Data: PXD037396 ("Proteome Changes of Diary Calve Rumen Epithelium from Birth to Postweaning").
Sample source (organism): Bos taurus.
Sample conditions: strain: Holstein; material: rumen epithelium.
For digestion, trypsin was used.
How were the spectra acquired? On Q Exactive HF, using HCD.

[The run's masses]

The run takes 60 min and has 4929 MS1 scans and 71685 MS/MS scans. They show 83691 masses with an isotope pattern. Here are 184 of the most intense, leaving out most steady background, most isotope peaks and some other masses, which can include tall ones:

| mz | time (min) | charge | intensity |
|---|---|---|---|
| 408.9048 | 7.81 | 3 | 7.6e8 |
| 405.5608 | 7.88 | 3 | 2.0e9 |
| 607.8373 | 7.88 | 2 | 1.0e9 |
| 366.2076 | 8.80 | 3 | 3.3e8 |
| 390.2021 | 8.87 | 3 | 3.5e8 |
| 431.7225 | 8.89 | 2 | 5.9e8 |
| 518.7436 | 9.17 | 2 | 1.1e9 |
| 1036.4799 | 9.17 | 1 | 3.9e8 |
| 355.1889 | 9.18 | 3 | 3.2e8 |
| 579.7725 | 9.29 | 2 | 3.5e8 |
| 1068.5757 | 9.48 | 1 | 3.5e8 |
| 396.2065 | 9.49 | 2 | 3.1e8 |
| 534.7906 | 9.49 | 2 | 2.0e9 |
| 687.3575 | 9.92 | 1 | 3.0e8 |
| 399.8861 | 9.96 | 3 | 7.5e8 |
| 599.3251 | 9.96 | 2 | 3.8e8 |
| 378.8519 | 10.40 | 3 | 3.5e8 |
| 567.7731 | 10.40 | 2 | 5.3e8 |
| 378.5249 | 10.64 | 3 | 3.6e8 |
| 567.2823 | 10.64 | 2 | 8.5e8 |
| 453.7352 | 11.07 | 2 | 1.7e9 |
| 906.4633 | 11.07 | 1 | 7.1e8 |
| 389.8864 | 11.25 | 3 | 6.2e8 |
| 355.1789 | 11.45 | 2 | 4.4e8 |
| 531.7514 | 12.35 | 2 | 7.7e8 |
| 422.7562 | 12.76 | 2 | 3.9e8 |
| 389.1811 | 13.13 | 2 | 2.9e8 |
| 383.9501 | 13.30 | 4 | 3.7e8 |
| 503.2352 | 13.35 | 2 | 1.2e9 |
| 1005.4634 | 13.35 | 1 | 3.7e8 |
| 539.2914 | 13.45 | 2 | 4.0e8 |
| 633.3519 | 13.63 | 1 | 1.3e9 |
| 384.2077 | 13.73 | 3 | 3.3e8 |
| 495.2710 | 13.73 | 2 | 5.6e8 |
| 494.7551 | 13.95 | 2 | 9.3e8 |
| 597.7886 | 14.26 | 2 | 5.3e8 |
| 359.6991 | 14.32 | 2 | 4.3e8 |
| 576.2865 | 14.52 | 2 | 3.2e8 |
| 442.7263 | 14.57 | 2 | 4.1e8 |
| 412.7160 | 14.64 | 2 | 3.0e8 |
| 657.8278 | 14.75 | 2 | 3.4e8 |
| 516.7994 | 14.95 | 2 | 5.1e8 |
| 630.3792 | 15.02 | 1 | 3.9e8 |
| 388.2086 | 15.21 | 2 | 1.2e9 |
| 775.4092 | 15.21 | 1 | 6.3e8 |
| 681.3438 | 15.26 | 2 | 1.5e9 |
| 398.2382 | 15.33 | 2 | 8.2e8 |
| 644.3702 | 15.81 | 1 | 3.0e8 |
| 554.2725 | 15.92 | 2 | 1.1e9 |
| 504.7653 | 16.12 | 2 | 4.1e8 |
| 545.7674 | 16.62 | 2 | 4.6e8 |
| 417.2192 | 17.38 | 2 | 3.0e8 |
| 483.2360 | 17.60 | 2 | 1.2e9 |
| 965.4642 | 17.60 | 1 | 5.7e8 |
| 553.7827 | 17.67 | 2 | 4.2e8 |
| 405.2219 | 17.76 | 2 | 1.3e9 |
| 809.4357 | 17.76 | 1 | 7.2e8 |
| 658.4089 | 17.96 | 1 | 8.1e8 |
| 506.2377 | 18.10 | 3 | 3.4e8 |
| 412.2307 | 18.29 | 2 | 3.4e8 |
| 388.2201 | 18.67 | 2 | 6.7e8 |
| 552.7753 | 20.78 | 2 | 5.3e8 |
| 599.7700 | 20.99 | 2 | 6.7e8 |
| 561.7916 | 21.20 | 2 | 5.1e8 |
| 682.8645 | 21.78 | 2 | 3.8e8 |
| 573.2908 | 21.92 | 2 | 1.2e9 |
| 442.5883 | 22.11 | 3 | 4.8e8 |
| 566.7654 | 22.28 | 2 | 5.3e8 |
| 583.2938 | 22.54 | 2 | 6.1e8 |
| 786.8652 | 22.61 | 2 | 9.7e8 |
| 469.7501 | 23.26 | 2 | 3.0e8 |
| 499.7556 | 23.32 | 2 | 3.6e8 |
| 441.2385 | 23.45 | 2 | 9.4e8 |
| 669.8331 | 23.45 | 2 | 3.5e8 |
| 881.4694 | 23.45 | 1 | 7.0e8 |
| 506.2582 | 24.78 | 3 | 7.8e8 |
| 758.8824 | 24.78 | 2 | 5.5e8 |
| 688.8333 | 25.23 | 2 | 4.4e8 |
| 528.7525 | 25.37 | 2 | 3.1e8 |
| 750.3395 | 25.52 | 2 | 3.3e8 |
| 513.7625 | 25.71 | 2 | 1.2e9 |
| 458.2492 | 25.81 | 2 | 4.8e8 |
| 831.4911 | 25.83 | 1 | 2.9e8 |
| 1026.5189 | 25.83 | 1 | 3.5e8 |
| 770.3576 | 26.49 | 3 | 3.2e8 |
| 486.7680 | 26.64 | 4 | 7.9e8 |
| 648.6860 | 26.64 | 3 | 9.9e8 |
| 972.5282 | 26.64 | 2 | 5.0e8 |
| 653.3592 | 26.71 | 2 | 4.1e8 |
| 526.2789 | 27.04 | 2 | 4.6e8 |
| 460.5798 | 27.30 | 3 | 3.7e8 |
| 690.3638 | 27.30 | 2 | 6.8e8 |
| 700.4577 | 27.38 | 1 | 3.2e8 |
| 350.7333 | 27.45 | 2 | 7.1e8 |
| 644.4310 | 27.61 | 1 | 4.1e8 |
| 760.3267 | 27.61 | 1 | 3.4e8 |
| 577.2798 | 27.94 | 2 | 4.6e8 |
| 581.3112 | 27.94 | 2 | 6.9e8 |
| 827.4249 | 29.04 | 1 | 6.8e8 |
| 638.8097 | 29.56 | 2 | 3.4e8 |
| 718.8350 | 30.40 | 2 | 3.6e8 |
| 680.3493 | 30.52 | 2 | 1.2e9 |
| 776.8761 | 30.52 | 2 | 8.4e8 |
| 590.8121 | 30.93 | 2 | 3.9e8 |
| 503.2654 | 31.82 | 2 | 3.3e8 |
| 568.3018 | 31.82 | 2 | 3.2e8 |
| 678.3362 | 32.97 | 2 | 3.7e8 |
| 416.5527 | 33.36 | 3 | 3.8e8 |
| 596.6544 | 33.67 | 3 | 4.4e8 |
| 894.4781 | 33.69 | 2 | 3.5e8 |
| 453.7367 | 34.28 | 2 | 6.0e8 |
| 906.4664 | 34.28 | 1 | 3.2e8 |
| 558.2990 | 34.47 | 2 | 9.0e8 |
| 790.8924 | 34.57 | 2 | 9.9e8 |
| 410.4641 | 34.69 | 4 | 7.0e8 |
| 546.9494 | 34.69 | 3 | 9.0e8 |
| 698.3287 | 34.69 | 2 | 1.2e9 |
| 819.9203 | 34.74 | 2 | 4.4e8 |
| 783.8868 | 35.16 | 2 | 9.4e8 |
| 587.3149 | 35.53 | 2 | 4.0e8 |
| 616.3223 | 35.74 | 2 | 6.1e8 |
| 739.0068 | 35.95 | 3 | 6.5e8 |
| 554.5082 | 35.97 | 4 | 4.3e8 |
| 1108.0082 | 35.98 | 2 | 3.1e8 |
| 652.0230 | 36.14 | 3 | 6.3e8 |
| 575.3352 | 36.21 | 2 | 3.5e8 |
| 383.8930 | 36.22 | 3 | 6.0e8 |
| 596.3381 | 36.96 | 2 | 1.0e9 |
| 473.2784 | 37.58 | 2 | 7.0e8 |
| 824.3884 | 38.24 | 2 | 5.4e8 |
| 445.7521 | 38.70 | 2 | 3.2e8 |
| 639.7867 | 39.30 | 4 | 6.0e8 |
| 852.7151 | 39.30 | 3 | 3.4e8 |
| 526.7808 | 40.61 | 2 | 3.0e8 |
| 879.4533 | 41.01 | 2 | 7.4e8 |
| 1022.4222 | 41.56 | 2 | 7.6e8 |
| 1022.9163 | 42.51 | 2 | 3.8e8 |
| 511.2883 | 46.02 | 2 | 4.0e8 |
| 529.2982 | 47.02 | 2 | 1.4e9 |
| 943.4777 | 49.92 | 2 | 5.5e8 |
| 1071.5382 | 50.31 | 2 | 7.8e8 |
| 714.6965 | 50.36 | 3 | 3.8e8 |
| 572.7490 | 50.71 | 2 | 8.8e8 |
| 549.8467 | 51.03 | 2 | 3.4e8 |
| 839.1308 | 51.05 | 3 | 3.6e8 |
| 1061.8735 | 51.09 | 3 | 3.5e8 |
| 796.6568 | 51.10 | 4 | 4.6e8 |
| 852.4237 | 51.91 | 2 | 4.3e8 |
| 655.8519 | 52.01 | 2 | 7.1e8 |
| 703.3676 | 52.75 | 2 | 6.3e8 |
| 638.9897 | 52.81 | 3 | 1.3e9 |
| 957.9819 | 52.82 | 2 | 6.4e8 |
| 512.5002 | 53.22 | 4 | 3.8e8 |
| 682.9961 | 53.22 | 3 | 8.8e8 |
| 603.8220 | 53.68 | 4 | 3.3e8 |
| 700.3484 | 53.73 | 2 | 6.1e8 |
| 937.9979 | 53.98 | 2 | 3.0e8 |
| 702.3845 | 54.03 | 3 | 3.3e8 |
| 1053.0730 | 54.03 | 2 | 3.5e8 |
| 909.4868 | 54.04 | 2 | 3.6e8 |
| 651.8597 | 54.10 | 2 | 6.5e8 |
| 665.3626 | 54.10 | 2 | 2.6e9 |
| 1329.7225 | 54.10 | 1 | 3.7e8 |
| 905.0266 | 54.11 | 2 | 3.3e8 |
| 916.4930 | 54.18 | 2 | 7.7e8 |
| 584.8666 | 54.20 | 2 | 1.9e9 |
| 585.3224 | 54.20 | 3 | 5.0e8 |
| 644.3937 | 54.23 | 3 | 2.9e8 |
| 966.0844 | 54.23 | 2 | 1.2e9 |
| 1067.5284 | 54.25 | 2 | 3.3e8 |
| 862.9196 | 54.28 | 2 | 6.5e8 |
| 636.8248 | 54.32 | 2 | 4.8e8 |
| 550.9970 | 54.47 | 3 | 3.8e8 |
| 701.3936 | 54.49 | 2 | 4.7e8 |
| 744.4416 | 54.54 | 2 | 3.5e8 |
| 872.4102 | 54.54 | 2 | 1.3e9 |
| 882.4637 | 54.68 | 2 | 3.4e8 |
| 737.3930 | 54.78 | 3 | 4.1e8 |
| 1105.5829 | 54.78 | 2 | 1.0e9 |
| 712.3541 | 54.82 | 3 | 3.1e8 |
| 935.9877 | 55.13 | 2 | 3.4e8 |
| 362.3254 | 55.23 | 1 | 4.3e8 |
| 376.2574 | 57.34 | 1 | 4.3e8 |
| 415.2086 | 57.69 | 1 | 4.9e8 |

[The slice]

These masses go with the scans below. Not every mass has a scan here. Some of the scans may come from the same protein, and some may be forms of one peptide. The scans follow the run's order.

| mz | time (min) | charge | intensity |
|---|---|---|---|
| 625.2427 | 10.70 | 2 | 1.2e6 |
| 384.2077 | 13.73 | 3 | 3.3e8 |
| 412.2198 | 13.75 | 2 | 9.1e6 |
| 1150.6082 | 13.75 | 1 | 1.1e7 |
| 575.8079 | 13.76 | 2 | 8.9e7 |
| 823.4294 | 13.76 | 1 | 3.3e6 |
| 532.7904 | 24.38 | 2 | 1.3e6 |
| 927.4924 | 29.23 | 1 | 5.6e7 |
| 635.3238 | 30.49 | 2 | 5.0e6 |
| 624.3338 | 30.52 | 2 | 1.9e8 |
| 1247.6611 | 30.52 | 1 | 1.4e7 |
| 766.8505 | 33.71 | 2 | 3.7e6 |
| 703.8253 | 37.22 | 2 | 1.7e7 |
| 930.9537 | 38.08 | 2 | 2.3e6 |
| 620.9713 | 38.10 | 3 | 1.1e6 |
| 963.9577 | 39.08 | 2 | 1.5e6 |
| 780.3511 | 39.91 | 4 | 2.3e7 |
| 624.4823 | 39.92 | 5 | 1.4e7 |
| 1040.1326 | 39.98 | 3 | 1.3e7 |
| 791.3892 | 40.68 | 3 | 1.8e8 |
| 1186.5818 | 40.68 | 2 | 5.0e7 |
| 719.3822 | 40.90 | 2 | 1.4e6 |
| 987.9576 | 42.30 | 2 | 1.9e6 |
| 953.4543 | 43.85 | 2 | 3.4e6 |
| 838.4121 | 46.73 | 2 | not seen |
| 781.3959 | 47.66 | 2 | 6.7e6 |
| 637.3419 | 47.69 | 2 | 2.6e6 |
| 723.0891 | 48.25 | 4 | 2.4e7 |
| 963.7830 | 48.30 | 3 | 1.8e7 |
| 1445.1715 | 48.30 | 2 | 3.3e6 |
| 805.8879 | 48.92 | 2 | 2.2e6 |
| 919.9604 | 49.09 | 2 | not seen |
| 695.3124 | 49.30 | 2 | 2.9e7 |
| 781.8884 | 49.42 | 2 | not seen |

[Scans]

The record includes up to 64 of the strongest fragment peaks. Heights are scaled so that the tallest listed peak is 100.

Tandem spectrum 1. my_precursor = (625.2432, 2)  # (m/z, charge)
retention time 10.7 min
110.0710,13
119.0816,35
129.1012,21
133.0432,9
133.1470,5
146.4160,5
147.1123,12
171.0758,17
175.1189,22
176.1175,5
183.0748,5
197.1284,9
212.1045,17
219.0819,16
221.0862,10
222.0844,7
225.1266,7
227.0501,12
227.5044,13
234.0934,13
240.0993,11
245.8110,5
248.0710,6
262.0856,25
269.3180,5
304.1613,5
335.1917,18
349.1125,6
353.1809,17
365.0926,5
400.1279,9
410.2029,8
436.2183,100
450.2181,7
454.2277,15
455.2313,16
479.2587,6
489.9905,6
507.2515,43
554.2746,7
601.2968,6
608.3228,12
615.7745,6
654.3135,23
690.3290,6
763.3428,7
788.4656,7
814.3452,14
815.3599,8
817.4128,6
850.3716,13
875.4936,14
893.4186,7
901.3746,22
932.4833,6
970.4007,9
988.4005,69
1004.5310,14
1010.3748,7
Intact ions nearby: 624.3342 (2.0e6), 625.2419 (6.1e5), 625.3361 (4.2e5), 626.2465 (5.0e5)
Ion assignments:
147.1123  y1
335.1917  y3
450.2181  y4
654.3135  y6
814.3452  y7
901.3746  y8
988.4005  y9
262.0856  b2
349.1125  b3
129.1012  y1-H2O
970.4007  y9-H2O
234.0934  a2
133.0432  imm(C(cam))
Candidate sequences: {"TC(cam)SSC(cam)FGDSTK": 0.99}
Source protein: Methanethiol oxidase (SELENBP1, Q2KJ32)

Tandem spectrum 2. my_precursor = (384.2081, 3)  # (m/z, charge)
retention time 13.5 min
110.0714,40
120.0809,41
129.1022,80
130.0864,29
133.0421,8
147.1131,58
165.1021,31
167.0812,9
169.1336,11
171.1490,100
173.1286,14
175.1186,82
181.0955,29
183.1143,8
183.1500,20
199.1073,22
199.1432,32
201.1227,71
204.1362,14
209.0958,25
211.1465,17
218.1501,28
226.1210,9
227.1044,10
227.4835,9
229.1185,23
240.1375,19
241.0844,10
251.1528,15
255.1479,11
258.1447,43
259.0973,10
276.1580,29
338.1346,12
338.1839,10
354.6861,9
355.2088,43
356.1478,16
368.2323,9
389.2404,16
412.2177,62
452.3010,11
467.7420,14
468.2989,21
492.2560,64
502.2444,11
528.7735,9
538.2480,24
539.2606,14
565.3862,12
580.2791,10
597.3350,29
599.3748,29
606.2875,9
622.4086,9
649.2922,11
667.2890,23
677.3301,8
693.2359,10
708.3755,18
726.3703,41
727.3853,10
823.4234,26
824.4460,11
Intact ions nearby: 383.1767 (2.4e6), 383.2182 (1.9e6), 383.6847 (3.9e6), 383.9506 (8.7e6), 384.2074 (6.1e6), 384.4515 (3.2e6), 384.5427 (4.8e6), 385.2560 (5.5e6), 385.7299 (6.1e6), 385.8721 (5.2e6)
Ion assignments:
147.1131  y1
218.1501  y2
355.2088  y3
468.2989  y4
597.3350  y5
726.3703  y6
823.4234  y7
412.2177  y7++
199.1432  b2
129.1022  y1-H2O
130.0864  y1-NH3
201.1227  y2-NH3
338.1839  y3-NH3
708.3755  y6-H2O
354.6861  y6-H2O++
467.7420  y8-H2O++
171.1490  a2
199.1073  int EP-CO
227.1044  int EP
229.1185  int VE
338.1346  int EPE-H2O
356.1478  int EPE
606.2875  int PEEIH
110.0714  imm(H)
Candidate sequences: {"VVEPEEIHAK": 0.99}
Source protein: Methanethiol oxidase (SELENBP1, Q2KJ32)

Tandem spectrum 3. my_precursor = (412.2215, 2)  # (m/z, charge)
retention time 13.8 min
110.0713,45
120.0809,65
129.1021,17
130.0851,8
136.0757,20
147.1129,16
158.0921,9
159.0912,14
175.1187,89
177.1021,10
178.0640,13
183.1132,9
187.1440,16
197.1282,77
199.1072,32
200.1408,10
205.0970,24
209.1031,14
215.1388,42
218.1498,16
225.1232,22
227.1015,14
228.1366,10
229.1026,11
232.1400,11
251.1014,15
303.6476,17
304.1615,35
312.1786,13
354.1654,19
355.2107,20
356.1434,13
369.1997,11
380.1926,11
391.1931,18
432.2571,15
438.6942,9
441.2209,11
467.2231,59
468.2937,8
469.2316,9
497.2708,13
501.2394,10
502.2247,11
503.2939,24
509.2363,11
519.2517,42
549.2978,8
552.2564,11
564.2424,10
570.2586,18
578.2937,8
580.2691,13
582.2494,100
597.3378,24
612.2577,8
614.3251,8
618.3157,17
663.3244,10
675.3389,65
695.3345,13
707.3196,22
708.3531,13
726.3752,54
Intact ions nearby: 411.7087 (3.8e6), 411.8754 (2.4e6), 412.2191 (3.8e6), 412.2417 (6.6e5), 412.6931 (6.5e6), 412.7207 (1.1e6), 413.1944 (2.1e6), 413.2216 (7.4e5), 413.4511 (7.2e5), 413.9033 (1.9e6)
Relative to scan 2, the neutral mass is about 327.17 Da lighter. The two peak together, so the shorter may have broken off the longer in the ion source. The peaks in common include that scan's y1, y2, y3, y4, y5 and y6.
Ion assignments:
147.1129  y1
218.1498  y2
355.2107  y3
468.2937  y4
597.3378  y5
726.3752  y6
227.1015  b2
356.1434  b3
469.2316  b4
303.6476  b5++
129.1021  y1-H2O
130.0851  y1-NH3
200.1408  y2-H2O
199.1072  a2
110.0713  imm(H)
Candidate sequences: {"PEEIHAK": 0.99}
Source protein: Methanethiol oxidase (SELENBP1, Q2KJ32)

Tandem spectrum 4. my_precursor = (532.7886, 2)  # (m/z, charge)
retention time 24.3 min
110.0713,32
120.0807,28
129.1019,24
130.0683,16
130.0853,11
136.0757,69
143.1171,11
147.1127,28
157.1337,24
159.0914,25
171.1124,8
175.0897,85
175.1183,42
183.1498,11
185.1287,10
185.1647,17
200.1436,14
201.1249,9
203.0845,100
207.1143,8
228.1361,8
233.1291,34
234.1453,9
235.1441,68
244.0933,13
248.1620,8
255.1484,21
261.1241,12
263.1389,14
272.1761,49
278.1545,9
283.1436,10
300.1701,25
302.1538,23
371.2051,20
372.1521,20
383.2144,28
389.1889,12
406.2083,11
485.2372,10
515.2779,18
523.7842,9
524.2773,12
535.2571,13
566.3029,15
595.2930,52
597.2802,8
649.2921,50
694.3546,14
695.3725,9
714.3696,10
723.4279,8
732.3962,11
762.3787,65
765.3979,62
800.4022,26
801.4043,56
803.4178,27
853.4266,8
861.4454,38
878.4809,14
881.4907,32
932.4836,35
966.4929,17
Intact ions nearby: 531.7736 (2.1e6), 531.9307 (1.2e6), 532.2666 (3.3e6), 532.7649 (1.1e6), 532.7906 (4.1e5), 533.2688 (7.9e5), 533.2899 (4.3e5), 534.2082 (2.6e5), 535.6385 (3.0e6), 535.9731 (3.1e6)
Ion assignments:
175.1183  y1
383.2144  y3
595.2930  y5
694.3546  y6
765.3979  y7
878.4809  y8
300.1701  b2
371.2051  b3
801.4043  b7-H2O
272.1761  a2
110.0713  imm(H)
159.0914  imm(W)
Candidate sequences: {"WLAVPDHAR": 0.99}
Source protein: Enoyl-CoA delta isomerase 1, mitochondrial (DCI, Q2NL38)

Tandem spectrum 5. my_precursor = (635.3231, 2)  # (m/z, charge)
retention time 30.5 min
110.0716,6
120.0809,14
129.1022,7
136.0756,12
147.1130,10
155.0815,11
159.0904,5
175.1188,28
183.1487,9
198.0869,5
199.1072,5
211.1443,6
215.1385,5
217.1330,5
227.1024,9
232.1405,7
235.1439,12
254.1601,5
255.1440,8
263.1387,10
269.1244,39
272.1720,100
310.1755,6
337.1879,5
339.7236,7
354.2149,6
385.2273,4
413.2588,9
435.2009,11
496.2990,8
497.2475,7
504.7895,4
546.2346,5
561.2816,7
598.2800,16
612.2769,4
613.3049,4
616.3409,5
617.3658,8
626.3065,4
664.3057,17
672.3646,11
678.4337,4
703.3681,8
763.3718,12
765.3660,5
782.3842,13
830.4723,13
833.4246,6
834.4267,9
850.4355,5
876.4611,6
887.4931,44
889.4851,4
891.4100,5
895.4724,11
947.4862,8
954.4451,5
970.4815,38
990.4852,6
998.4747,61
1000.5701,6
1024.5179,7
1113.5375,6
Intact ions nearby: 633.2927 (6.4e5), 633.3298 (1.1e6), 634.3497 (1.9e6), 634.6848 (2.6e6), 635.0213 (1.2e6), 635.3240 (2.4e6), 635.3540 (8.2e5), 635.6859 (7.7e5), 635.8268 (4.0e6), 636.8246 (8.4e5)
Ion assignments:
175.1188  y1
497.2475  y4
612.2769  y5
782.3842  y7
895.4724  y8
1024.5179  y9
561.2816  y10++
765.3660  y7-NH3
217.1330  a2
626.3065  precursor-NH3++
110.0716  imm(H)
120.0809  imm(F)
Candidate sequences: {"FPELGLDGHQR selected as M+1": 0.80, "something else": 0.20}
Source protein: Family with sequence similarity 83 member H (FAM83H, A0A3Q1M4P9), if the peptide is right

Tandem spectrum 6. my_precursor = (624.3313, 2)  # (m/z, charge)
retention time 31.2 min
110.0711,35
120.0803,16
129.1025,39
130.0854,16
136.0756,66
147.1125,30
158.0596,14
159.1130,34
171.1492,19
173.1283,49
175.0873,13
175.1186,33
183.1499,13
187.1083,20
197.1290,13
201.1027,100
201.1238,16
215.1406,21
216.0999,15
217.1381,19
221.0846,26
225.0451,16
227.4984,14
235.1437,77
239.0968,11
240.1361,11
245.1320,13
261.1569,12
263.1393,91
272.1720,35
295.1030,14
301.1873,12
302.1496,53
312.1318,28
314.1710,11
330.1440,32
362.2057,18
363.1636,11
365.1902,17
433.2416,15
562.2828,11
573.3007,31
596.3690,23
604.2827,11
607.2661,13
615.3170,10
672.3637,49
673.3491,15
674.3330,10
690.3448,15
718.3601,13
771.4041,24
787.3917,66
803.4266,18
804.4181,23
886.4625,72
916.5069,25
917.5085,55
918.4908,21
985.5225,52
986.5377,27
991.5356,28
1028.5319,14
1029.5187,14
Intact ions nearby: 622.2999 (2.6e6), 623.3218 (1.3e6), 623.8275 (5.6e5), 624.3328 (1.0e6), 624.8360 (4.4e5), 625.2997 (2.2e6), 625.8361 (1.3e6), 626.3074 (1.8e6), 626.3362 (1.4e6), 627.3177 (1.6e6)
Ion assignments:
175.1186  y1
272.1720  y2
573.3007  y5
672.3637  y6
787.3917  y7
886.4625  y8
985.5225  y9
263.1393  b2
362.2057  b3
245.1320  b2-H2O
235.1437  a2
314.1710  int VVD
136.0756  imm(Y)
Candidate sequences: {"VYVVDVATEPR": 0.99}
Source protein: Methanethiol oxidase (SELENBP1, Q2KJ32)

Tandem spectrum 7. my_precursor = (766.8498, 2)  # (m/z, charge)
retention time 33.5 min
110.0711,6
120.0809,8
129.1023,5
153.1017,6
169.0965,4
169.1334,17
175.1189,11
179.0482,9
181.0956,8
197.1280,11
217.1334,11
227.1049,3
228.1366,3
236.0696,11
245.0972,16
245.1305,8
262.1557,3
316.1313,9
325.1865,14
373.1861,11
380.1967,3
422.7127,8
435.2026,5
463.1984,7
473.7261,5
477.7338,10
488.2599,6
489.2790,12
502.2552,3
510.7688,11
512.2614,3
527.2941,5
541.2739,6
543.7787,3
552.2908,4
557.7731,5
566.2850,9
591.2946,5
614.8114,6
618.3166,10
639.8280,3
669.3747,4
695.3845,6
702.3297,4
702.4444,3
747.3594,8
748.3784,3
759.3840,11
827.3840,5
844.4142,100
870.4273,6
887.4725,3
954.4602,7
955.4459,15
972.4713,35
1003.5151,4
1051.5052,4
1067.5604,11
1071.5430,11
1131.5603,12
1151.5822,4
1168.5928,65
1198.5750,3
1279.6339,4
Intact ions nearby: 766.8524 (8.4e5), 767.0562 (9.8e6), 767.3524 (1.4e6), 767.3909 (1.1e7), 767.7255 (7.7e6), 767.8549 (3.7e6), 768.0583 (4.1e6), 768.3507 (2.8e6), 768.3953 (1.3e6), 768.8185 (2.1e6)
Ion assignments:
179.0482  y1
236.0696  y2
512.2614  b4
110.0711  imm(H)
120.0809  imm(F)
Candidate sequences: {"FLHNPAADQGFVGC(cam)": 0.80, "something else": 0.20}
Source protein: Methanethiol oxidase (SELENBP1, Q2KJ32), if the peptide is right

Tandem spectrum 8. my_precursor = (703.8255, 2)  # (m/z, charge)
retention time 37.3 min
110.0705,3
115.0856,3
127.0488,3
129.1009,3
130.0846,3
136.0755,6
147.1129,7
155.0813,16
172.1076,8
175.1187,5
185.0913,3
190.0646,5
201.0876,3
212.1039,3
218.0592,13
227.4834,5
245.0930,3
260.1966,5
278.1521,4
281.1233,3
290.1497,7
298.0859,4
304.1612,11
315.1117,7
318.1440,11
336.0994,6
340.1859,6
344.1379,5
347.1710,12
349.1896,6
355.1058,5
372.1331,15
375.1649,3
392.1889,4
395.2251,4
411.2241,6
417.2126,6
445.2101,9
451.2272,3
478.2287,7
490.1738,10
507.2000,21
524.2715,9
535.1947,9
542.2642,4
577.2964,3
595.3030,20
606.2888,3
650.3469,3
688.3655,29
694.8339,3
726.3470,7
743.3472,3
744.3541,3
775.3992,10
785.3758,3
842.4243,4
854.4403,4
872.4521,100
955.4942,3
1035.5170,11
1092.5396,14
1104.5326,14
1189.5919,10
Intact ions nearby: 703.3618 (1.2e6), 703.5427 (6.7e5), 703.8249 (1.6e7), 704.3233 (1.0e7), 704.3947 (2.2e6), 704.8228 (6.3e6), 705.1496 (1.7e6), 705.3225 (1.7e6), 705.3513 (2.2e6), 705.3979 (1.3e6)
Ion assignments:
147.1129  y1
278.1521  y2
349.1896  y3
478.2287  y4
688.3655  y6
775.3992  y7
872.4521  y8
1035.5170  y9
1092.5396  y10
1189.5919  y11
595.3030  y11++
218.0592  b2
315.1117  b3
372.1331  b4
535.1947  b5
129.1009  y1-H2O
130.0846  y1-NH3
854.4403  y8-H2O
190.0646  a2
344.1379  a4
507.2000  a5
155.0813  int GP
185.0913  int PS
201.0876  int EA
212.1039  int GPG
318.1440  int PGY
340.1859  int PLE
375.1649  int GPGY
395.2251  int PSPL
411.2241  int PLEA
445.2101  int YPSP
524.2715  int PSPLE
542.2642  int PLEAM
136.0755  imm(Y)
Candidate sequences: {"C(cam)GPGYPSPLEAMK": 0.99}
Source protein: Methanethiol oxidase (SELENBP1, Q2KJ32)

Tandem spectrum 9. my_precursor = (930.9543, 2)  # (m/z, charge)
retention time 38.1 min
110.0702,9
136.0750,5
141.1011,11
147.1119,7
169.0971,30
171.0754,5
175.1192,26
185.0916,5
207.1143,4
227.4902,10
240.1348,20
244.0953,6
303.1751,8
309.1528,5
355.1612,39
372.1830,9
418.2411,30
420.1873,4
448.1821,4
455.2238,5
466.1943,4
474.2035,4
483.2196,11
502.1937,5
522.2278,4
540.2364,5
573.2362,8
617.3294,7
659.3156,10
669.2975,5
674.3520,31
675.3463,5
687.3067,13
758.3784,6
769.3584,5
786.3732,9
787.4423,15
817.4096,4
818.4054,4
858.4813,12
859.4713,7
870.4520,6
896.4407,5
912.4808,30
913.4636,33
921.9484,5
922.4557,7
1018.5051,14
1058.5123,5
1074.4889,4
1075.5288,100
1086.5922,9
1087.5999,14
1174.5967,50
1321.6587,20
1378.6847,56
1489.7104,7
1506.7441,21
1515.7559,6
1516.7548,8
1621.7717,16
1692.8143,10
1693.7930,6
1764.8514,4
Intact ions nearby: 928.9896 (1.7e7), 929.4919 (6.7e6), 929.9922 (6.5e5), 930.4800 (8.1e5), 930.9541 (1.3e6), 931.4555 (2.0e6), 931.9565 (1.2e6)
Ion assignments:
175.1192  y1
303.1751  y2
617.3294  y5
674.3520  y6
787.4423  y7
858.4813  y8
1018.5051  y9
1075.5288  y10
1174.5967  y11
1321.6587  y12
1378.6847  y13
1506.7441  y14
1621.7717  y15
1692.8143  y16
169.0971  b2
240.1348  b3
355.1612  b4
483.2196  b5
540.2364  b6
687.3067  b7
786.3732  b8
1058.5123  y10-NH3
1489.7104  y14-NH3
466.1943  b5-NH3
522.2278  b6-H2O
669.2975  b7-H2O
769.3584  b8-NH3
141.1011  a2
455.2238  a5
659.3156  a7
758.3784  a8
921.9484  precursor-H2O++
922.4557  precursor-NH3++
448.1821  int DQGF
Candidate sequences: {"PAADQGFVGC(cam)ALGSNIQR": 0.99}
Source protein: Methanethiol oxidase (SELENBP1, Q2KJ32)

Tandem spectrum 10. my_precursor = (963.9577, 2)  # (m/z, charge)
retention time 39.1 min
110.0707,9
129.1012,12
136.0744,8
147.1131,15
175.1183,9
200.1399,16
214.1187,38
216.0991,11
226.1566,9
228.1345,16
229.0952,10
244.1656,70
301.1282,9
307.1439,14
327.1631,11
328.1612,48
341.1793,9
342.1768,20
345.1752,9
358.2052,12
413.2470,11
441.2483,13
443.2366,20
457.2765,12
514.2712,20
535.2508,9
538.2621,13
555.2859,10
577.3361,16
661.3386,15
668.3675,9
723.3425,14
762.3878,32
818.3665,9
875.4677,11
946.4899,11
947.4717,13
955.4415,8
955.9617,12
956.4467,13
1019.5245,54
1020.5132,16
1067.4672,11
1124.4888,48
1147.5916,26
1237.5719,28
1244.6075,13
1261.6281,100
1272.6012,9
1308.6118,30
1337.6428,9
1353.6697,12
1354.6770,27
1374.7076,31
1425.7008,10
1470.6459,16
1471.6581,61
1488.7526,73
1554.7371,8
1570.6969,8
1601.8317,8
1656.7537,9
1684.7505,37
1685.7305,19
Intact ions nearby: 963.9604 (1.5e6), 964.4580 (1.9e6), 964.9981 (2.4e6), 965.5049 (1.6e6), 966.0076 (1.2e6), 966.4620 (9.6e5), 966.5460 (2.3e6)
Ion assignments:
147.1131  y1
244.1656  y2
358.2052  y3
457.2765  y4
1353.6697  y12
216.0991  b2
1470.6459  b14
129.1012  y1-H2O
226.1566  y2-H2O
341.1793  y3-NH3
955.4415  precursor-NH3++
136.0744  imm(Y)
Candidate sequences: {"NTGTEAPDYLATVDVNPK with a sodium ion in place of a proton (+21.982 Da); the site is not settled": 0.40, "something else": 0.60}
Source protein: Methanethiol oxidase (SELENBP1, Q2KJ32), if the peptide is right

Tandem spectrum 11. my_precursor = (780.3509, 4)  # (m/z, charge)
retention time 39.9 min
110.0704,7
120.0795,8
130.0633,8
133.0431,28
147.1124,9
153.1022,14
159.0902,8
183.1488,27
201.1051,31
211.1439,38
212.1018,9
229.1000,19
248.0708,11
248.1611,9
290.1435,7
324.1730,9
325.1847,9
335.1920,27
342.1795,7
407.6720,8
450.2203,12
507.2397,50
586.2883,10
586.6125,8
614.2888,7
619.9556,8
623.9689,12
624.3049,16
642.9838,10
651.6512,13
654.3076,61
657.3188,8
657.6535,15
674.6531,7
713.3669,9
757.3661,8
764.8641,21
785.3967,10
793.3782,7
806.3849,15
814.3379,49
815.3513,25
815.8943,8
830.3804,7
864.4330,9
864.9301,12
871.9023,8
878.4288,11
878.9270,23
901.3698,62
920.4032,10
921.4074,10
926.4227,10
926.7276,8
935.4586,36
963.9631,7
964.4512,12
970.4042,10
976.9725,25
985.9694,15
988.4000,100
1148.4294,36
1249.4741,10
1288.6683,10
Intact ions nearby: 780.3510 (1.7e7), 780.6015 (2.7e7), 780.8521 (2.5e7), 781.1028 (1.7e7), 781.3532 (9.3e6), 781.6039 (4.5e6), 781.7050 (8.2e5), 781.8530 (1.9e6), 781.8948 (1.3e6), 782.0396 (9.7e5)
Relative to scan 1, the neutral mass is about 1868.90 Da heavier. The peaks in common include that scan's y1, y3, y4, y6, y7, y8 and y9.
Ion assignments:
147.1124  y1
248.1611  y2
335.1920  y3
450.2203  y4
507.2397  y5
654.3076  y6
814.3379  y7
407.6720  y7++
901.3698  y8
988.4000  y9
1148.4294  y10
1249.4741  y11
211.1439  b2
342.1795  b3
1288.6683  b11
713.3669  b12++
785.3967  b14++
878.4288  b15++
935.4586  b16++
623.9689  b16+++
985.9694  b17++
657.6535  b17+++
324.1730  b3-H2O
976.9725  b17-H2O++
183.1488  a2
201.1051  int PM-CO
212.1018  int PN
229.1000  int PM
248.0708  int C(cam)S
325.1847  int PNL
110.0704  imm(H)
120.0795  imm(F)
133.0431  imm(C(cam))
159.0902  imm(W)
624.3049  b16+++ isotope
878.9270  b15++ isotope
Candidate sequences: {"LPMPNLKDELHHSGWNTC(cam)SSC(cam)FGDSTK": 0.99}
Source protein: Methanethiol oxidase (SELENBP1, Q2KJ32)

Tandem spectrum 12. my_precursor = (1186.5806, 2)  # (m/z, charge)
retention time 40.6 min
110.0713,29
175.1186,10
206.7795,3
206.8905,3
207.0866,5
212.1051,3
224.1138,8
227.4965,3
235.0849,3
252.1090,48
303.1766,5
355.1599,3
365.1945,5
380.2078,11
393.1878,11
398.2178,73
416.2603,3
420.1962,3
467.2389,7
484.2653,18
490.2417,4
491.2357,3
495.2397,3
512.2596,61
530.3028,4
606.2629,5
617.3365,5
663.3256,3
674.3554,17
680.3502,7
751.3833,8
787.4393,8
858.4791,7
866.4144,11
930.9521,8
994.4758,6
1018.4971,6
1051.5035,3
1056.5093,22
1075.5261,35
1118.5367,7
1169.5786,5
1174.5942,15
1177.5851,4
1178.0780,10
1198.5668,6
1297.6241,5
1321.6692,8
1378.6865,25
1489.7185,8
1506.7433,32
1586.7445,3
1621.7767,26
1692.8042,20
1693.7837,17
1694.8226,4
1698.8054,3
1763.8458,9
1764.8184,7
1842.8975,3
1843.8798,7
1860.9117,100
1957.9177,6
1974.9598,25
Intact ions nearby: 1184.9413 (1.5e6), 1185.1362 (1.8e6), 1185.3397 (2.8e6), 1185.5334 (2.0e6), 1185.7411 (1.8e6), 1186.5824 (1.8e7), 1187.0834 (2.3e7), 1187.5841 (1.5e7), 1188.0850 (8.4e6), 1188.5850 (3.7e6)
Against scan 9, this peptide measures about 511.25 Da heavier. Recurring here: scan 9's y9, y10, y11, y12, y13, y14, y15 and y16. Moved by the same mass: scan 9's b2 to 680.3502 (b6 here), b3 to 751.3833 (b7 here), b4 to 866.4144 (b8 here), b5 to 994.4758 (b9 here), b6 to 1051.5035 (b10 here).
Ion assignments:
175.1186  y1
303.1766  y2
416.2603  y3
530.3028  y4
617.3365  y5
674.3554  y6
787.4393  y7
858.4791  y8
1018.4971  y9
1075.5261  y10
1174.5942  y11
1321.6692  y12
1378.6865  y13
1506.7433  y14
1621.7767  y15
1692.8042  y16
1763.8458  y17
1860.9117  y18
930.9521  y18++
1974.9598  y19
1056.5093  y20++
398.2178  b3
512.2596  b4
680.3502  b6
751.3833  b7
866.4144  b8
994.4758  b9
1051.5035  b10
1198.5668  b11
1297.6241  b12
1698.8054  b16
1489.7185  y14-NH3
1842.8975  y18-H2O
1843.8798  y18-NH3
1957.9177  y19-NH3
380.2078  b3-H2O
495.2397  b4-NH3
663.3256  b6-NH3
484.2653  a4
1177.5851  precursor-H2O++
1178.0780  precursor-NH3++
224.1138  int HN-CO
252.1090  int HN
355.1599  int PAAD
365.1945  int LHN
420.1962  int HNPA
110.0713  imm(H)
Candidate sequences: {"FLHNPAADQGFVGC(cam)ALGSNIQR": 0.99}
Source protein: Methanethiol oxidase (SELENBP1, Q2KJ32)

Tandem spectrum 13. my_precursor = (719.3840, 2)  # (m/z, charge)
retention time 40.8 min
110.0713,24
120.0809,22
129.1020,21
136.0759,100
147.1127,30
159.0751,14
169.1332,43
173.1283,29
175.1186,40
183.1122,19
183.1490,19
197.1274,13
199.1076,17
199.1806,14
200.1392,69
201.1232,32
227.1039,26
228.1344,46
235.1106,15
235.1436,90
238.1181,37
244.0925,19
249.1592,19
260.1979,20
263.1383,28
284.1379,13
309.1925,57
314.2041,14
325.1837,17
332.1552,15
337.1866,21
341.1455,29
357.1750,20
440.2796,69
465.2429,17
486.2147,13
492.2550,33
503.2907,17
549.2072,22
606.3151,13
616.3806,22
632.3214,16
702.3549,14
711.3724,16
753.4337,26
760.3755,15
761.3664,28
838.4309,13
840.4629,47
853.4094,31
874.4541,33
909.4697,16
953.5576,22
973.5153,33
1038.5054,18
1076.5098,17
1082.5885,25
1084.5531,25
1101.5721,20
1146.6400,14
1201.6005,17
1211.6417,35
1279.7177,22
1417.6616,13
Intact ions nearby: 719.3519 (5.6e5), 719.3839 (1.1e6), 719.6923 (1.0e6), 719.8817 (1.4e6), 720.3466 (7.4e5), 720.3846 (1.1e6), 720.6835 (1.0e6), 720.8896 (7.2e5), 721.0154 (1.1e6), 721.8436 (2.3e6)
Ion assignments:
147.1127  y1
260.1979  y2
632.3214  y5
761.3664  y6
874.4541  y7
973.5153  y8
1101.5721  y9
238.1181  b3
337.1866  b4
465.2429  b5
129.1020  y1-H2O
1084.5531  y9-NH3
309.1925  a4
Candidate sequences: {"(+26)-GGPVQVLEDQELK": 0.85, "something else": 0.15}
Source protein: Methanethiol oxidase (SELENBP1, Q2KJ32)

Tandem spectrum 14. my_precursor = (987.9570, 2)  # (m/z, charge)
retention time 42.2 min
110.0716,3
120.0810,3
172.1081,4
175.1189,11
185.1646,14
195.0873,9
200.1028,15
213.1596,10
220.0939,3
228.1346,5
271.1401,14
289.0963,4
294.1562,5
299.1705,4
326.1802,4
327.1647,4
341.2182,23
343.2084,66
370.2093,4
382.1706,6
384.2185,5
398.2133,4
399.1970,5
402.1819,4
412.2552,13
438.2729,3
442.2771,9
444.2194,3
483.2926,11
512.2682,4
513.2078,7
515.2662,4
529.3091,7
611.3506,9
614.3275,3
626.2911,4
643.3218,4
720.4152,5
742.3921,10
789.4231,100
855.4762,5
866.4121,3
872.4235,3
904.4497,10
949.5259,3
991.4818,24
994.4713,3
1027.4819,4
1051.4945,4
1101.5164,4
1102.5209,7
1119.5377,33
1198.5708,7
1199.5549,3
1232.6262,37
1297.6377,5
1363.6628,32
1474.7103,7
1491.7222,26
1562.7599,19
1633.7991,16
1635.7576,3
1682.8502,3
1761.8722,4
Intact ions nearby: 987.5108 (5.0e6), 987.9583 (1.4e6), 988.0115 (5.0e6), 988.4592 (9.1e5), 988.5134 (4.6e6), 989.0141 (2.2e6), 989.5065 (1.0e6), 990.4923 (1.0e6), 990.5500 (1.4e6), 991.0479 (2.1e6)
Compared with scan 12, this peptide measures about 397.25 Da lighter. The peaks in common include scan 12's b3, b4, b8, b9, b10, b11 and b12. Moved by the same mass: that scan's y5 to 220.0939 (y2 here).
Ion assignments:
220.0939  y2
398.2133  b3
512.2682  b4
866.4121  b8
994.4713  b9
1051.4945  b10
1198.5708  b11
1297.6377  b12
110.0716  imm(H)
120.0810  imm(F)
Candidate sequences: {"FLHNPAADQGFVGC(cam)ALGSN": 0.85, "something else": 0.15}
Source protein: Methanethiol oxidase (SELENBP1, Q2KJ32)

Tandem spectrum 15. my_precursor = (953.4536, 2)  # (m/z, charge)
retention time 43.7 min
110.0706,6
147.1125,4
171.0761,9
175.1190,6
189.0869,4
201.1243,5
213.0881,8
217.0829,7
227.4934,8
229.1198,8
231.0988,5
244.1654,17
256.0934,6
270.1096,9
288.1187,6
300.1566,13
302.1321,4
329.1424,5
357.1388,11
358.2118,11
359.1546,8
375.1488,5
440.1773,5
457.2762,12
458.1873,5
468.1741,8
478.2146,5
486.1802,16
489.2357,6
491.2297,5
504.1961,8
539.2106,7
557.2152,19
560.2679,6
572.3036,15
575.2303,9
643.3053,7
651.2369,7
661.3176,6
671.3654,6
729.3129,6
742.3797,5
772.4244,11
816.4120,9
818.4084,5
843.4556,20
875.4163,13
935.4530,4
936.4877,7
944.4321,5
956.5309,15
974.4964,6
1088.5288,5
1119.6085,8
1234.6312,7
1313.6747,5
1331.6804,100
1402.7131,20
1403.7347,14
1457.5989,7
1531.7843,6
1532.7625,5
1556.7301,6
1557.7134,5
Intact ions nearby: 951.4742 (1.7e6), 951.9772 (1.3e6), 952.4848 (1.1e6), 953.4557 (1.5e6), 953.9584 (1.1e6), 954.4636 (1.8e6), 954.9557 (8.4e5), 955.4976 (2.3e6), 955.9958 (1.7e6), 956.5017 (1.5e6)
Ion assignments:
147.1125  y1
244.1654  y2
358.2118  y3
457.2762  y4
572.3036  y5
671.3654  y6
772.4244  y7
843.4556  y8
956.5309  y9
1119.6085  y10
1234.6312  y11
1331.6804  y12
1402.7131  y13
1531.7843  y14
217.0829  b2
375.1488  b4
504.1961  b5
575.2303  b6
1313.6747  y12-H2O
256.0934  b3-H2O
357.1388  b4-H2O
486.1802  b5-H2O
557.2152  b6-H2O
189.0869  a2
201.1243  int TV
213.0881  int PD
231.0988  int TE
270.1096  int GTE-H2O
288.1187  int GTE
302.1321  int TEA
329.1424  int DVN
359.1546  int GTEA
489.2357  int PDYL
560.2679  int PDYLA
661.3176  int PDYLAT
Candidate sequences: {"N(deam)TGTEAPDYLATVDVNPK": 0.98}
Source protein: Methanethiol oxidase (SELENBP1, Q2KJ32)

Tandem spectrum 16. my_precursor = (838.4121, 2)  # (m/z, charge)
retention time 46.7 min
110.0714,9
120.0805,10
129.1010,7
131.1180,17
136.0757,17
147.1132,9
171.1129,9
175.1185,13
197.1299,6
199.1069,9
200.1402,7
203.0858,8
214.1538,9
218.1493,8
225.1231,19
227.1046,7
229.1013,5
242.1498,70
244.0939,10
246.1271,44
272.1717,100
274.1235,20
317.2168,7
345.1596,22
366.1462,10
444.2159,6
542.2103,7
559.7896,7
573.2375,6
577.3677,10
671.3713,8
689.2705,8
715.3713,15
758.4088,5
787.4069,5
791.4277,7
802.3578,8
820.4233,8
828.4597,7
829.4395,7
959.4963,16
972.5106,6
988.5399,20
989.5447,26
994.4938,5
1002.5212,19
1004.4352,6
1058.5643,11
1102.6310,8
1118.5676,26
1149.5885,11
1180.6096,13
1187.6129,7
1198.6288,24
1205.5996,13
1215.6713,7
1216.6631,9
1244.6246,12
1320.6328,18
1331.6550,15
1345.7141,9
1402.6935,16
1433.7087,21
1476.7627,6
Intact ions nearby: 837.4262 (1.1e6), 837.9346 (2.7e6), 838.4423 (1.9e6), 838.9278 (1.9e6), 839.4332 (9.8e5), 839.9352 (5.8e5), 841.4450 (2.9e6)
Ion assignments:
175.1185  y1
272.1717  y2
444.2159  y4
715.3713  y7
828.4597  y8
959.4963  y9
1058.5643  y10
1187.6129  y11
1244.6246  y12
1331.6550  y13
1402.6935  y14
758.4088  y15++
274.1235  b2
345.1596  b3
246.1271  a2
242.1498  int ALG
Candidate sequences: {"C(cam)LASGEVMISALGDPR": 0.99}
Source protein: Methanethiol oxidase (SELENBP1, Q2KJ32)

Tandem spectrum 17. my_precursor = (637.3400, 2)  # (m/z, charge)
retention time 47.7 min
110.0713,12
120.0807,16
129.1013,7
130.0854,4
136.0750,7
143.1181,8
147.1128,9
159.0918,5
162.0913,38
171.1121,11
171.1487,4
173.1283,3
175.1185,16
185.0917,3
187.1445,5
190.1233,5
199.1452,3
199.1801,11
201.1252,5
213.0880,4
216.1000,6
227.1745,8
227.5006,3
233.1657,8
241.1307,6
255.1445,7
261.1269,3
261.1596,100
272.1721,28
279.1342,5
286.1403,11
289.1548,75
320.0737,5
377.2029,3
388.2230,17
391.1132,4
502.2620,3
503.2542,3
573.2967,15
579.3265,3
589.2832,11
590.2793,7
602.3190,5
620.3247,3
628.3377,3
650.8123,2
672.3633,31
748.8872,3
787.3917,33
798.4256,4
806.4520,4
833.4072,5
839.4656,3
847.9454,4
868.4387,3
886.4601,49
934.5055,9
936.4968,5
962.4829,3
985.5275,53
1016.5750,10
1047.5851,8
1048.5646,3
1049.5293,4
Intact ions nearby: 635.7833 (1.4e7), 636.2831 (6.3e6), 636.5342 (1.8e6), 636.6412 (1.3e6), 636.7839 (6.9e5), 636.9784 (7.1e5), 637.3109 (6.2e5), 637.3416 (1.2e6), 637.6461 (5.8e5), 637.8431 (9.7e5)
Against scan 6, the neutral mass is about 26.02 Da heavier. Recurring here: that scan's y1, y2, y5, y6, y7, y8 and y9. Moved by the same mass: scan 6's b2 to 289.1548, b3 to 388.2230.
Ion assignments:
175.1185  y1
272.1721  y2
502.2620  y4
573.2967  y5
672.3633  y6
787.3917  y7
886.4601  y8
985.5275  y9
289.1548  b2
388.2230  b3
602.3190  b5
255.1445  y2-NH3
868.4387  y8-H2O
261.1596  a2
628.3377  precursor-H2O++
143.1181  int VA-CO
171.1121  int VA
171.1487  int VV-CO
199.1452  int VV
286.1403  int DVA
136.0750  imm(Y)
Candidate sequences: {"(+26)-VYVVDVATEPR": 0.80, "something else": 0.20}
Source protein: Methanethiol oxidase (SELENBP1, Q2KJ32), if the peptide is right

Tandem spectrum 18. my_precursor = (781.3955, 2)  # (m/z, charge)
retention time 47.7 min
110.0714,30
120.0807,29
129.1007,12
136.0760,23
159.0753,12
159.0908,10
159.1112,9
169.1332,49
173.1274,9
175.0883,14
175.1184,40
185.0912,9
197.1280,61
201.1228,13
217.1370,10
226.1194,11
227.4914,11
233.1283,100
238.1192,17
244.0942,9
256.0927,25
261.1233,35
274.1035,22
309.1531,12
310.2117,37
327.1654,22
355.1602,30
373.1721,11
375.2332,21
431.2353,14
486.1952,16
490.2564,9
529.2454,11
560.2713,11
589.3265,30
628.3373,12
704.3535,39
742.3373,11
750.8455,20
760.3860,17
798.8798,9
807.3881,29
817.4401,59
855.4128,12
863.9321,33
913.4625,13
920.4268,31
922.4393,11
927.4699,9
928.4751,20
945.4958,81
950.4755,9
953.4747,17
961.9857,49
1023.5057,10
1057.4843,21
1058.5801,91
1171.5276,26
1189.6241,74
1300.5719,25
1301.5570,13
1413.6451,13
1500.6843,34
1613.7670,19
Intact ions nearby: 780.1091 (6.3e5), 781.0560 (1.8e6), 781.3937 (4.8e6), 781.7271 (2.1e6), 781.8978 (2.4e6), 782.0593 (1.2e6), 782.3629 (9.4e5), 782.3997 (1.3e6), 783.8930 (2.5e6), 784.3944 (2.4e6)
Ion assignments:
175.1184  y1
375.2332  y3
490.2564  y4
589.3265  y5
704.3535  y6
817.4401  y7
945.4958  y8
1058.5801  y9
1189.6241  y10
274.1035  b3
373.1721  b4
928.4751  y8-NH3
256.0927  b3-H2O
355.1602  b4-H2O
486.1952  b5-H2O
159.0753  a2
Candidate sequences: {"EGSVMLQIDVDTVR": 0.99}
Source protein: Methanethiol oxidase (SELENBP1, Q2KJ32)

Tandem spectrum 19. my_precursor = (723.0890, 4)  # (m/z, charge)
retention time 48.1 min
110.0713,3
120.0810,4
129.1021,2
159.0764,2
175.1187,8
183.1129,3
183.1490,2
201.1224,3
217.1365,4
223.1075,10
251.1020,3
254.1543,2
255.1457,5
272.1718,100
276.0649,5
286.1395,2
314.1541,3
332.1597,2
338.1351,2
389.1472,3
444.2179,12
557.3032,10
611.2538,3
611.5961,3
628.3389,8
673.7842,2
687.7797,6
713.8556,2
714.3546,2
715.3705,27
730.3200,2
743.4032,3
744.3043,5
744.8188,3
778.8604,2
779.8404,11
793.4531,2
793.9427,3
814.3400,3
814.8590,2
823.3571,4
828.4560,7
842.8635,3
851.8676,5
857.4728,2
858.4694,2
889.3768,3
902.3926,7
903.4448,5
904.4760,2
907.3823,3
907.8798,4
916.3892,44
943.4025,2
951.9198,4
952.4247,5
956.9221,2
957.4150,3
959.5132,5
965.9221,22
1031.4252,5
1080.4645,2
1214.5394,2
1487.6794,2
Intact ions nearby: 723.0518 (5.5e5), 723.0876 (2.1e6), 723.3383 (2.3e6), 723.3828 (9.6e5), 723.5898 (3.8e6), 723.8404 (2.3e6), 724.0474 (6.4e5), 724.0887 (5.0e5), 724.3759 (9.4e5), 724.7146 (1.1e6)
Relative to scan 16, this peptide measures about 1213.52 Da heavier. Shared peaks include that scan's y1, y2, y4, y7 and y8.
Ion assignments:
175.1187  y1
272.1718  y2
444.2179  y4
557.3032  y5
628.3389  y6
715.3705  y7
828.4560  y8
276.0649  b2
389.1472  b3
889.3768  b7
687.7797  b11++
779.8404  b13++
823.3571  b14++
851.8676  b15++
916.3892  b16++
965.9221  b17++
255.1457  y2-NH3
842.8635  b15-H2O++
907.3823  b16-H2O++
956.9221  b17-H2O++
159.0764  int AS
183.1129  int LS-H2O
201.1224  int LS
223.1075  int SY-CO
251.1020  int SY
286.1395  int GEV
110.0713  imm(H)
907.8798  b16-H2O++ isotope
Candidate sequences: {"C(cam)DLSYLHTSHC(cam)LASGEVMISALGDPR": 0.99}
Source protein: Methanethiol oxidase (SELENBP1, Q2KJ32)

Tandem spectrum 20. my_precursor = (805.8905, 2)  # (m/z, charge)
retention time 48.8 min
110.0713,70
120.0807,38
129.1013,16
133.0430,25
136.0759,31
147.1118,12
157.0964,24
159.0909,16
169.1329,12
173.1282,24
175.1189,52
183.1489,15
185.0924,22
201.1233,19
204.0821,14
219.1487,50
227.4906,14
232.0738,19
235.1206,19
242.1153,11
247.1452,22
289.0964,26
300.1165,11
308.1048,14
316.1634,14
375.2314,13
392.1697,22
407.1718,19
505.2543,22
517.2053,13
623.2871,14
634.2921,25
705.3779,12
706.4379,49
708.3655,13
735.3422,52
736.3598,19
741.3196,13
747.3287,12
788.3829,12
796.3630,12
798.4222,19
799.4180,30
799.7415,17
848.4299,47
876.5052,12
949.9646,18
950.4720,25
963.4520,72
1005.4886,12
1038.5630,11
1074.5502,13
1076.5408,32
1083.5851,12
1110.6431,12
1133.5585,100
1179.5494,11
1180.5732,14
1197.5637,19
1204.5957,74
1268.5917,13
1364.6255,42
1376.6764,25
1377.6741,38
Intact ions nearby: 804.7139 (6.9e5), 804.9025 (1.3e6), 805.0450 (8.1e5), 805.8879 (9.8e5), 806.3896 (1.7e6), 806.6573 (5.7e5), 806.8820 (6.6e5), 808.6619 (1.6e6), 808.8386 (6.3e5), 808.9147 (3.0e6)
Ion assignments:
175.1189  y1
392.1697  y3
505.2543  y4
634.2921  y5
735.3422  y6
848.4299  y7
963.4520  y8
1076.5408  y9
1133.5585  y10
1204.5957  y11
1364.6255  y12
247.1452  b2
407.1718  b3
219.1487  a2
232.0738  int C(cam)A
289.0964  int C(cam)AG
308.1048  int FC(cam)
120.0807  imm(F)
133.0430  imm(C(cam))
Candidate sequences: {"VFC(cam)AGLDLTEIC(cam)GR": 0.99}
Source protein: Enoyl-CoA delta isomerase 1, mitochondrial (DCI, Q2NL38)

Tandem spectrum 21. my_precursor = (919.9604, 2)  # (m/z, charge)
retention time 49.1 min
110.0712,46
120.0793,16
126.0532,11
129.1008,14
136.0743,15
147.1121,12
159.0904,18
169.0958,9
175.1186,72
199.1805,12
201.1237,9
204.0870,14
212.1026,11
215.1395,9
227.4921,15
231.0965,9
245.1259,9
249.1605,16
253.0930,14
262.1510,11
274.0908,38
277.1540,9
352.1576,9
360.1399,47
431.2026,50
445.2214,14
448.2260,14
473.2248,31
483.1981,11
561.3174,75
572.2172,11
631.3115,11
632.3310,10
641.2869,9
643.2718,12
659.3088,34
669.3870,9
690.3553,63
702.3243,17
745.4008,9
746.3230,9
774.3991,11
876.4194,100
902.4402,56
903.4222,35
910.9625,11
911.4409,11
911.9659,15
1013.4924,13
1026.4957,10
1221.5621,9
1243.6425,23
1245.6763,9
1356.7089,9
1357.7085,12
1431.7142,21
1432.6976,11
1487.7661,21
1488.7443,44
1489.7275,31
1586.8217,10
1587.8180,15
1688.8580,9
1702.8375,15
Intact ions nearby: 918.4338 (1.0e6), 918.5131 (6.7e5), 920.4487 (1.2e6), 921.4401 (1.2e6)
Ion assignments:
175.1186  y1
1243.6425  y11
1356.7089  y12
1487.7661  y13
1586.8217  y14
253.0930  b2
352.1576  b3
483.1981  b4
910.9625  precursor-H2O++
911.4409  precursor-NH3++
110.0712  imm(H)
159.0904  imm(W)
1357.7085  y12 isotope
1587.8180  y14 isotope
Candidate sequences: {"HN(deam)VMISTEWAAPNVLR": 0.45, "something else": 0.55}
Source protein: Methanethiol oxidase (SELENBP1, Q2KJ32), if the peptide is right

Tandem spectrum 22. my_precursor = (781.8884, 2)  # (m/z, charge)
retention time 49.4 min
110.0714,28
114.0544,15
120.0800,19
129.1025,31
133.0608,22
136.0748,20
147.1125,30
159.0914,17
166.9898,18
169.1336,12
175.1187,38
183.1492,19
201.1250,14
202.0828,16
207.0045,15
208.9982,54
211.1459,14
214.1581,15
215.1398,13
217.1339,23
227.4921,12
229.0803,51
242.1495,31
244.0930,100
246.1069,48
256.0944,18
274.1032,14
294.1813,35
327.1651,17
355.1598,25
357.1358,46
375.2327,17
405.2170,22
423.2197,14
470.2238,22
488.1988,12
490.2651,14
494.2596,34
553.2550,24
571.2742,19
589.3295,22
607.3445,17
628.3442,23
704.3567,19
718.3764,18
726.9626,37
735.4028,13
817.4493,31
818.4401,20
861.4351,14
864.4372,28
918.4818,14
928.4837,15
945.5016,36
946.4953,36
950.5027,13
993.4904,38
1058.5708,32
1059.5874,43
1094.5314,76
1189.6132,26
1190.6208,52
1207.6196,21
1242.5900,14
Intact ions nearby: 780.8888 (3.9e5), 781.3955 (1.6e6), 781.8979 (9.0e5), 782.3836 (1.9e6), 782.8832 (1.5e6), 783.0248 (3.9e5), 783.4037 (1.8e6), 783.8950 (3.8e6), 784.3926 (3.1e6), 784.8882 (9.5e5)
Relative to scan 18, this peptide measures about 0.99 Da heavier. Shared peaks include that scan's b3, y1, y3, y4, y5, y6 and y7. Shifted by that mass: scan 18's y8 to 946.4953, y9 to 1059.5874, y10 to 1190.6208.
Ion assignments:
175.1187  y1
375.2327  y3
490.2651  y4
589.3295  y5
704.3567  y6
817.4493  y7
946.4953  y8
1059.5874  y9
1190.6208  y10
274.1032  b3
928.4837  y8-H2O
256.0944  b3-H2O
355.1598  b4-H2O
246.1069  a3
Candidate sequences: {"EGSVMLQ(deam)IDVDTVR": 0.90}
Source protein: Methanethiol oxidase (SELENBP1, Q2KJ32)

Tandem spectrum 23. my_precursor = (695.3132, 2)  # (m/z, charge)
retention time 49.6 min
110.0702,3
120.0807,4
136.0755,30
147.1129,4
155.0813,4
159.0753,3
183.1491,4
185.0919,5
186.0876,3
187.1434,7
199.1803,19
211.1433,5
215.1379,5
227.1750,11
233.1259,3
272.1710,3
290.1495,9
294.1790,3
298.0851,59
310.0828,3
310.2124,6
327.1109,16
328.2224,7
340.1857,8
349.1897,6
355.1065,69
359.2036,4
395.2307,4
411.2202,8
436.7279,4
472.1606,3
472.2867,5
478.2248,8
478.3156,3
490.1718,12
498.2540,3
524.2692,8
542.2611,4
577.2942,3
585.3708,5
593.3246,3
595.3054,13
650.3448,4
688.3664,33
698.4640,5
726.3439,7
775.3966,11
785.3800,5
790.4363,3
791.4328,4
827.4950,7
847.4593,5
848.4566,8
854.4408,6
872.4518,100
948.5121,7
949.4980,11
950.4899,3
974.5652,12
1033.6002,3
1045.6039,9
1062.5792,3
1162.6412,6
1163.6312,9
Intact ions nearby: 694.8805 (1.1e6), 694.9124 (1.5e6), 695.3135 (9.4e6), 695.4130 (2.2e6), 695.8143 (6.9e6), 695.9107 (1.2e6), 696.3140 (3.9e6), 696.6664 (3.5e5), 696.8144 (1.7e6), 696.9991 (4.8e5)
Compared with scan 8, the neutral mass is about 17.02 Da lighter. Recurring here: that scan's y1, y3, y4, y6, y7, y8 and y11++. Shifted by that mass: that scan's b3 to 298.0851, b4 to 355.1065.
Ion assignments:
147.1129  y1
349.1897  y3
478.2248  y4
688.3664  y6
775.3966  y7
872.4518  y8
436.7279  y8++
595.3054  y11++
298.0851  b3
355.1065  b4
854.4408  y8-H2O
327.1109  a4
155.0813  int GP
183.1491  int PL-CO
185.0919  int PS
211.1433  int PL
340.1857  int PLE
395.2307  int PSPL
411.2202  int PLEA
524.2692  int PSPLE
542.2611  int PLEAM
136.0755  imm(Y)
Candidate sequences: {"C(pyrocam)GPGYPSPLEAMK": 0.75, "something else": 0.25}
Source protein: Methanethiol oxidase (SELENBP1, Q2KJ32), if the peptide is right

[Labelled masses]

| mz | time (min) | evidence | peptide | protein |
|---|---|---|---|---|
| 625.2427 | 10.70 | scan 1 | TC(cam)SSC(cam)FGDSTK | SELENBP1 |
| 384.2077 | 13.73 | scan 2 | VVEPEEIHAK | SELENBP1 |
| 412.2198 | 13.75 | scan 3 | PEEIHAK | SELENBP1 |
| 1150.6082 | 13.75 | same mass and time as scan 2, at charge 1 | VVEPEEIHAK | SELENBP1 |
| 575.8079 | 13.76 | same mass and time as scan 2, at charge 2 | VVEPEEIHAK | SELENBP1 |
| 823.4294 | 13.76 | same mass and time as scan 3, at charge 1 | PEEIHAK | SELENBP1 |
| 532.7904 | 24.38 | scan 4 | WLAVPDHAR | DCI |
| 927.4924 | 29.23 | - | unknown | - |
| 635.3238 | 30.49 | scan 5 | FPELGLDGHQR selected as M+1 (uncertain) | FAM83H, if the peptide is right |
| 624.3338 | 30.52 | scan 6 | VYVVDVATEPR | SELENBP1 |
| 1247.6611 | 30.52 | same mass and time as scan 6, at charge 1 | VYVVDVATEPR | SELENBP1 |
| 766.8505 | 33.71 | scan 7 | FLHNPAADQGFVGC(cam) (uncertain) | SELENBP1, if the peptide is right |
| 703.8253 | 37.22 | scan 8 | C(cam)GPGYPSPLEAMK | SELENBP1 |
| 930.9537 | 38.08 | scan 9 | PAADQGFVGC(cam)ALGSNIQR | SELENBP1 |
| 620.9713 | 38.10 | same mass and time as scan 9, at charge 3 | PAADQGFVGC(cam)ALGSNIQR | SELENBP1 |
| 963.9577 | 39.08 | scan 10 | NTGTEAPDYLATVDVNPK plus a sodium ion in place of a proton (+21.982 Da), site not determined (only a guess) | SELENBP1, if the peptide is right |
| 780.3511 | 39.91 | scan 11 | LPMPNLKDELHHSGWNTC(cam)SSC(cam)FGDSTK | SELENBP1 |
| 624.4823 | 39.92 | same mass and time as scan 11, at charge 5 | LPMPNLKDELHHSGWNTC(cam)SSC(cam)FGDSTK | SELENBP1 |
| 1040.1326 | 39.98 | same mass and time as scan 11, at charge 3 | LPMPNLKDELHHSGWNTC(cam)SSC(cam)FGDSTK | SELENBP1 |
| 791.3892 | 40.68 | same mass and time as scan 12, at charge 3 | FLHNPAADQGFVGC(cam)ALGSNIQR | SELENBP1 |
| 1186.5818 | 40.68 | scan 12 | FLHNPAADQGFVGC(cam)ALGSNIQR | SELENBP1 |
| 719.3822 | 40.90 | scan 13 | (+26)-GGPVQVLEDQELK | SELENBP1 |
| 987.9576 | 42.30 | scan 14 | FLHNPAADQGFVGC(cam)ALGSN | SELENBP1 |
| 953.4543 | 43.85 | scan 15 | N(deam)TGTEAPDYLATVDVNPK | SELENBP1 |
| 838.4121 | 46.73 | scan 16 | C(cam)LASGEVMISALGDPR | SELENBP1 |
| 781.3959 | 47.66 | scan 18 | EGSVMLQIDVDTVR | SELENBP1 |
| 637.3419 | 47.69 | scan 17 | (+26)-VYVVDVATEPR (uncertain) | SELENBP1, if the peptide is right |
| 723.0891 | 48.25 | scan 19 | C(cam)DLSYLHTSHC(cam)LASGEVMISALGDPR | SELENBP1 |
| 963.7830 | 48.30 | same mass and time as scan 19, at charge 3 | C(cam)DLSYLHTSHC(cam)LASGEVMISALGDPR | SELENBP1 |
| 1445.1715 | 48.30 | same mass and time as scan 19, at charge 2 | C(cam)DLSYLHTSHC(cam)LASGEVMISALGDPR | SELENBP1 |
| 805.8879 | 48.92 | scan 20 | VFC(cam)AGLDLTEIC(cam)GR | DCI |
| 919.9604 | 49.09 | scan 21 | HN(deam)VMISTEWAAPNVLR (only a guess) | SELENBP1, if the peptide is right |
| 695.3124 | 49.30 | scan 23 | C(pyrocam)GPGYPSPLEAMK (uncertain) | SELENBP1, if the peptide is right |
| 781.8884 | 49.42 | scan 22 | EGSVMLQ(deam)IDVDTVR | SELENBP1 |

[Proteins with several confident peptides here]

- Scans 1, 2, 3, 6, 8, 9, 11, 12, 13, 14, 15, 16, 18, 19 and 22: 14 peptides of Methanethiol oxidase (SELENBP1, Q2KJ32). These scans cover residues 8-20, 35-52, 63-89, 104-114, 121-156, 255-276, 358-370 and 420-433 of its 472 residues. Scans 7, 10, 17, 21 and 23 may belong here too.
- Scans 4 and 20: 2 peptides of Enoyl-CoA delta isomerase 1, mitochondrial (DCI, Q2NL38). These scans cover residues 104-117 and 244-252 of its 303 residues.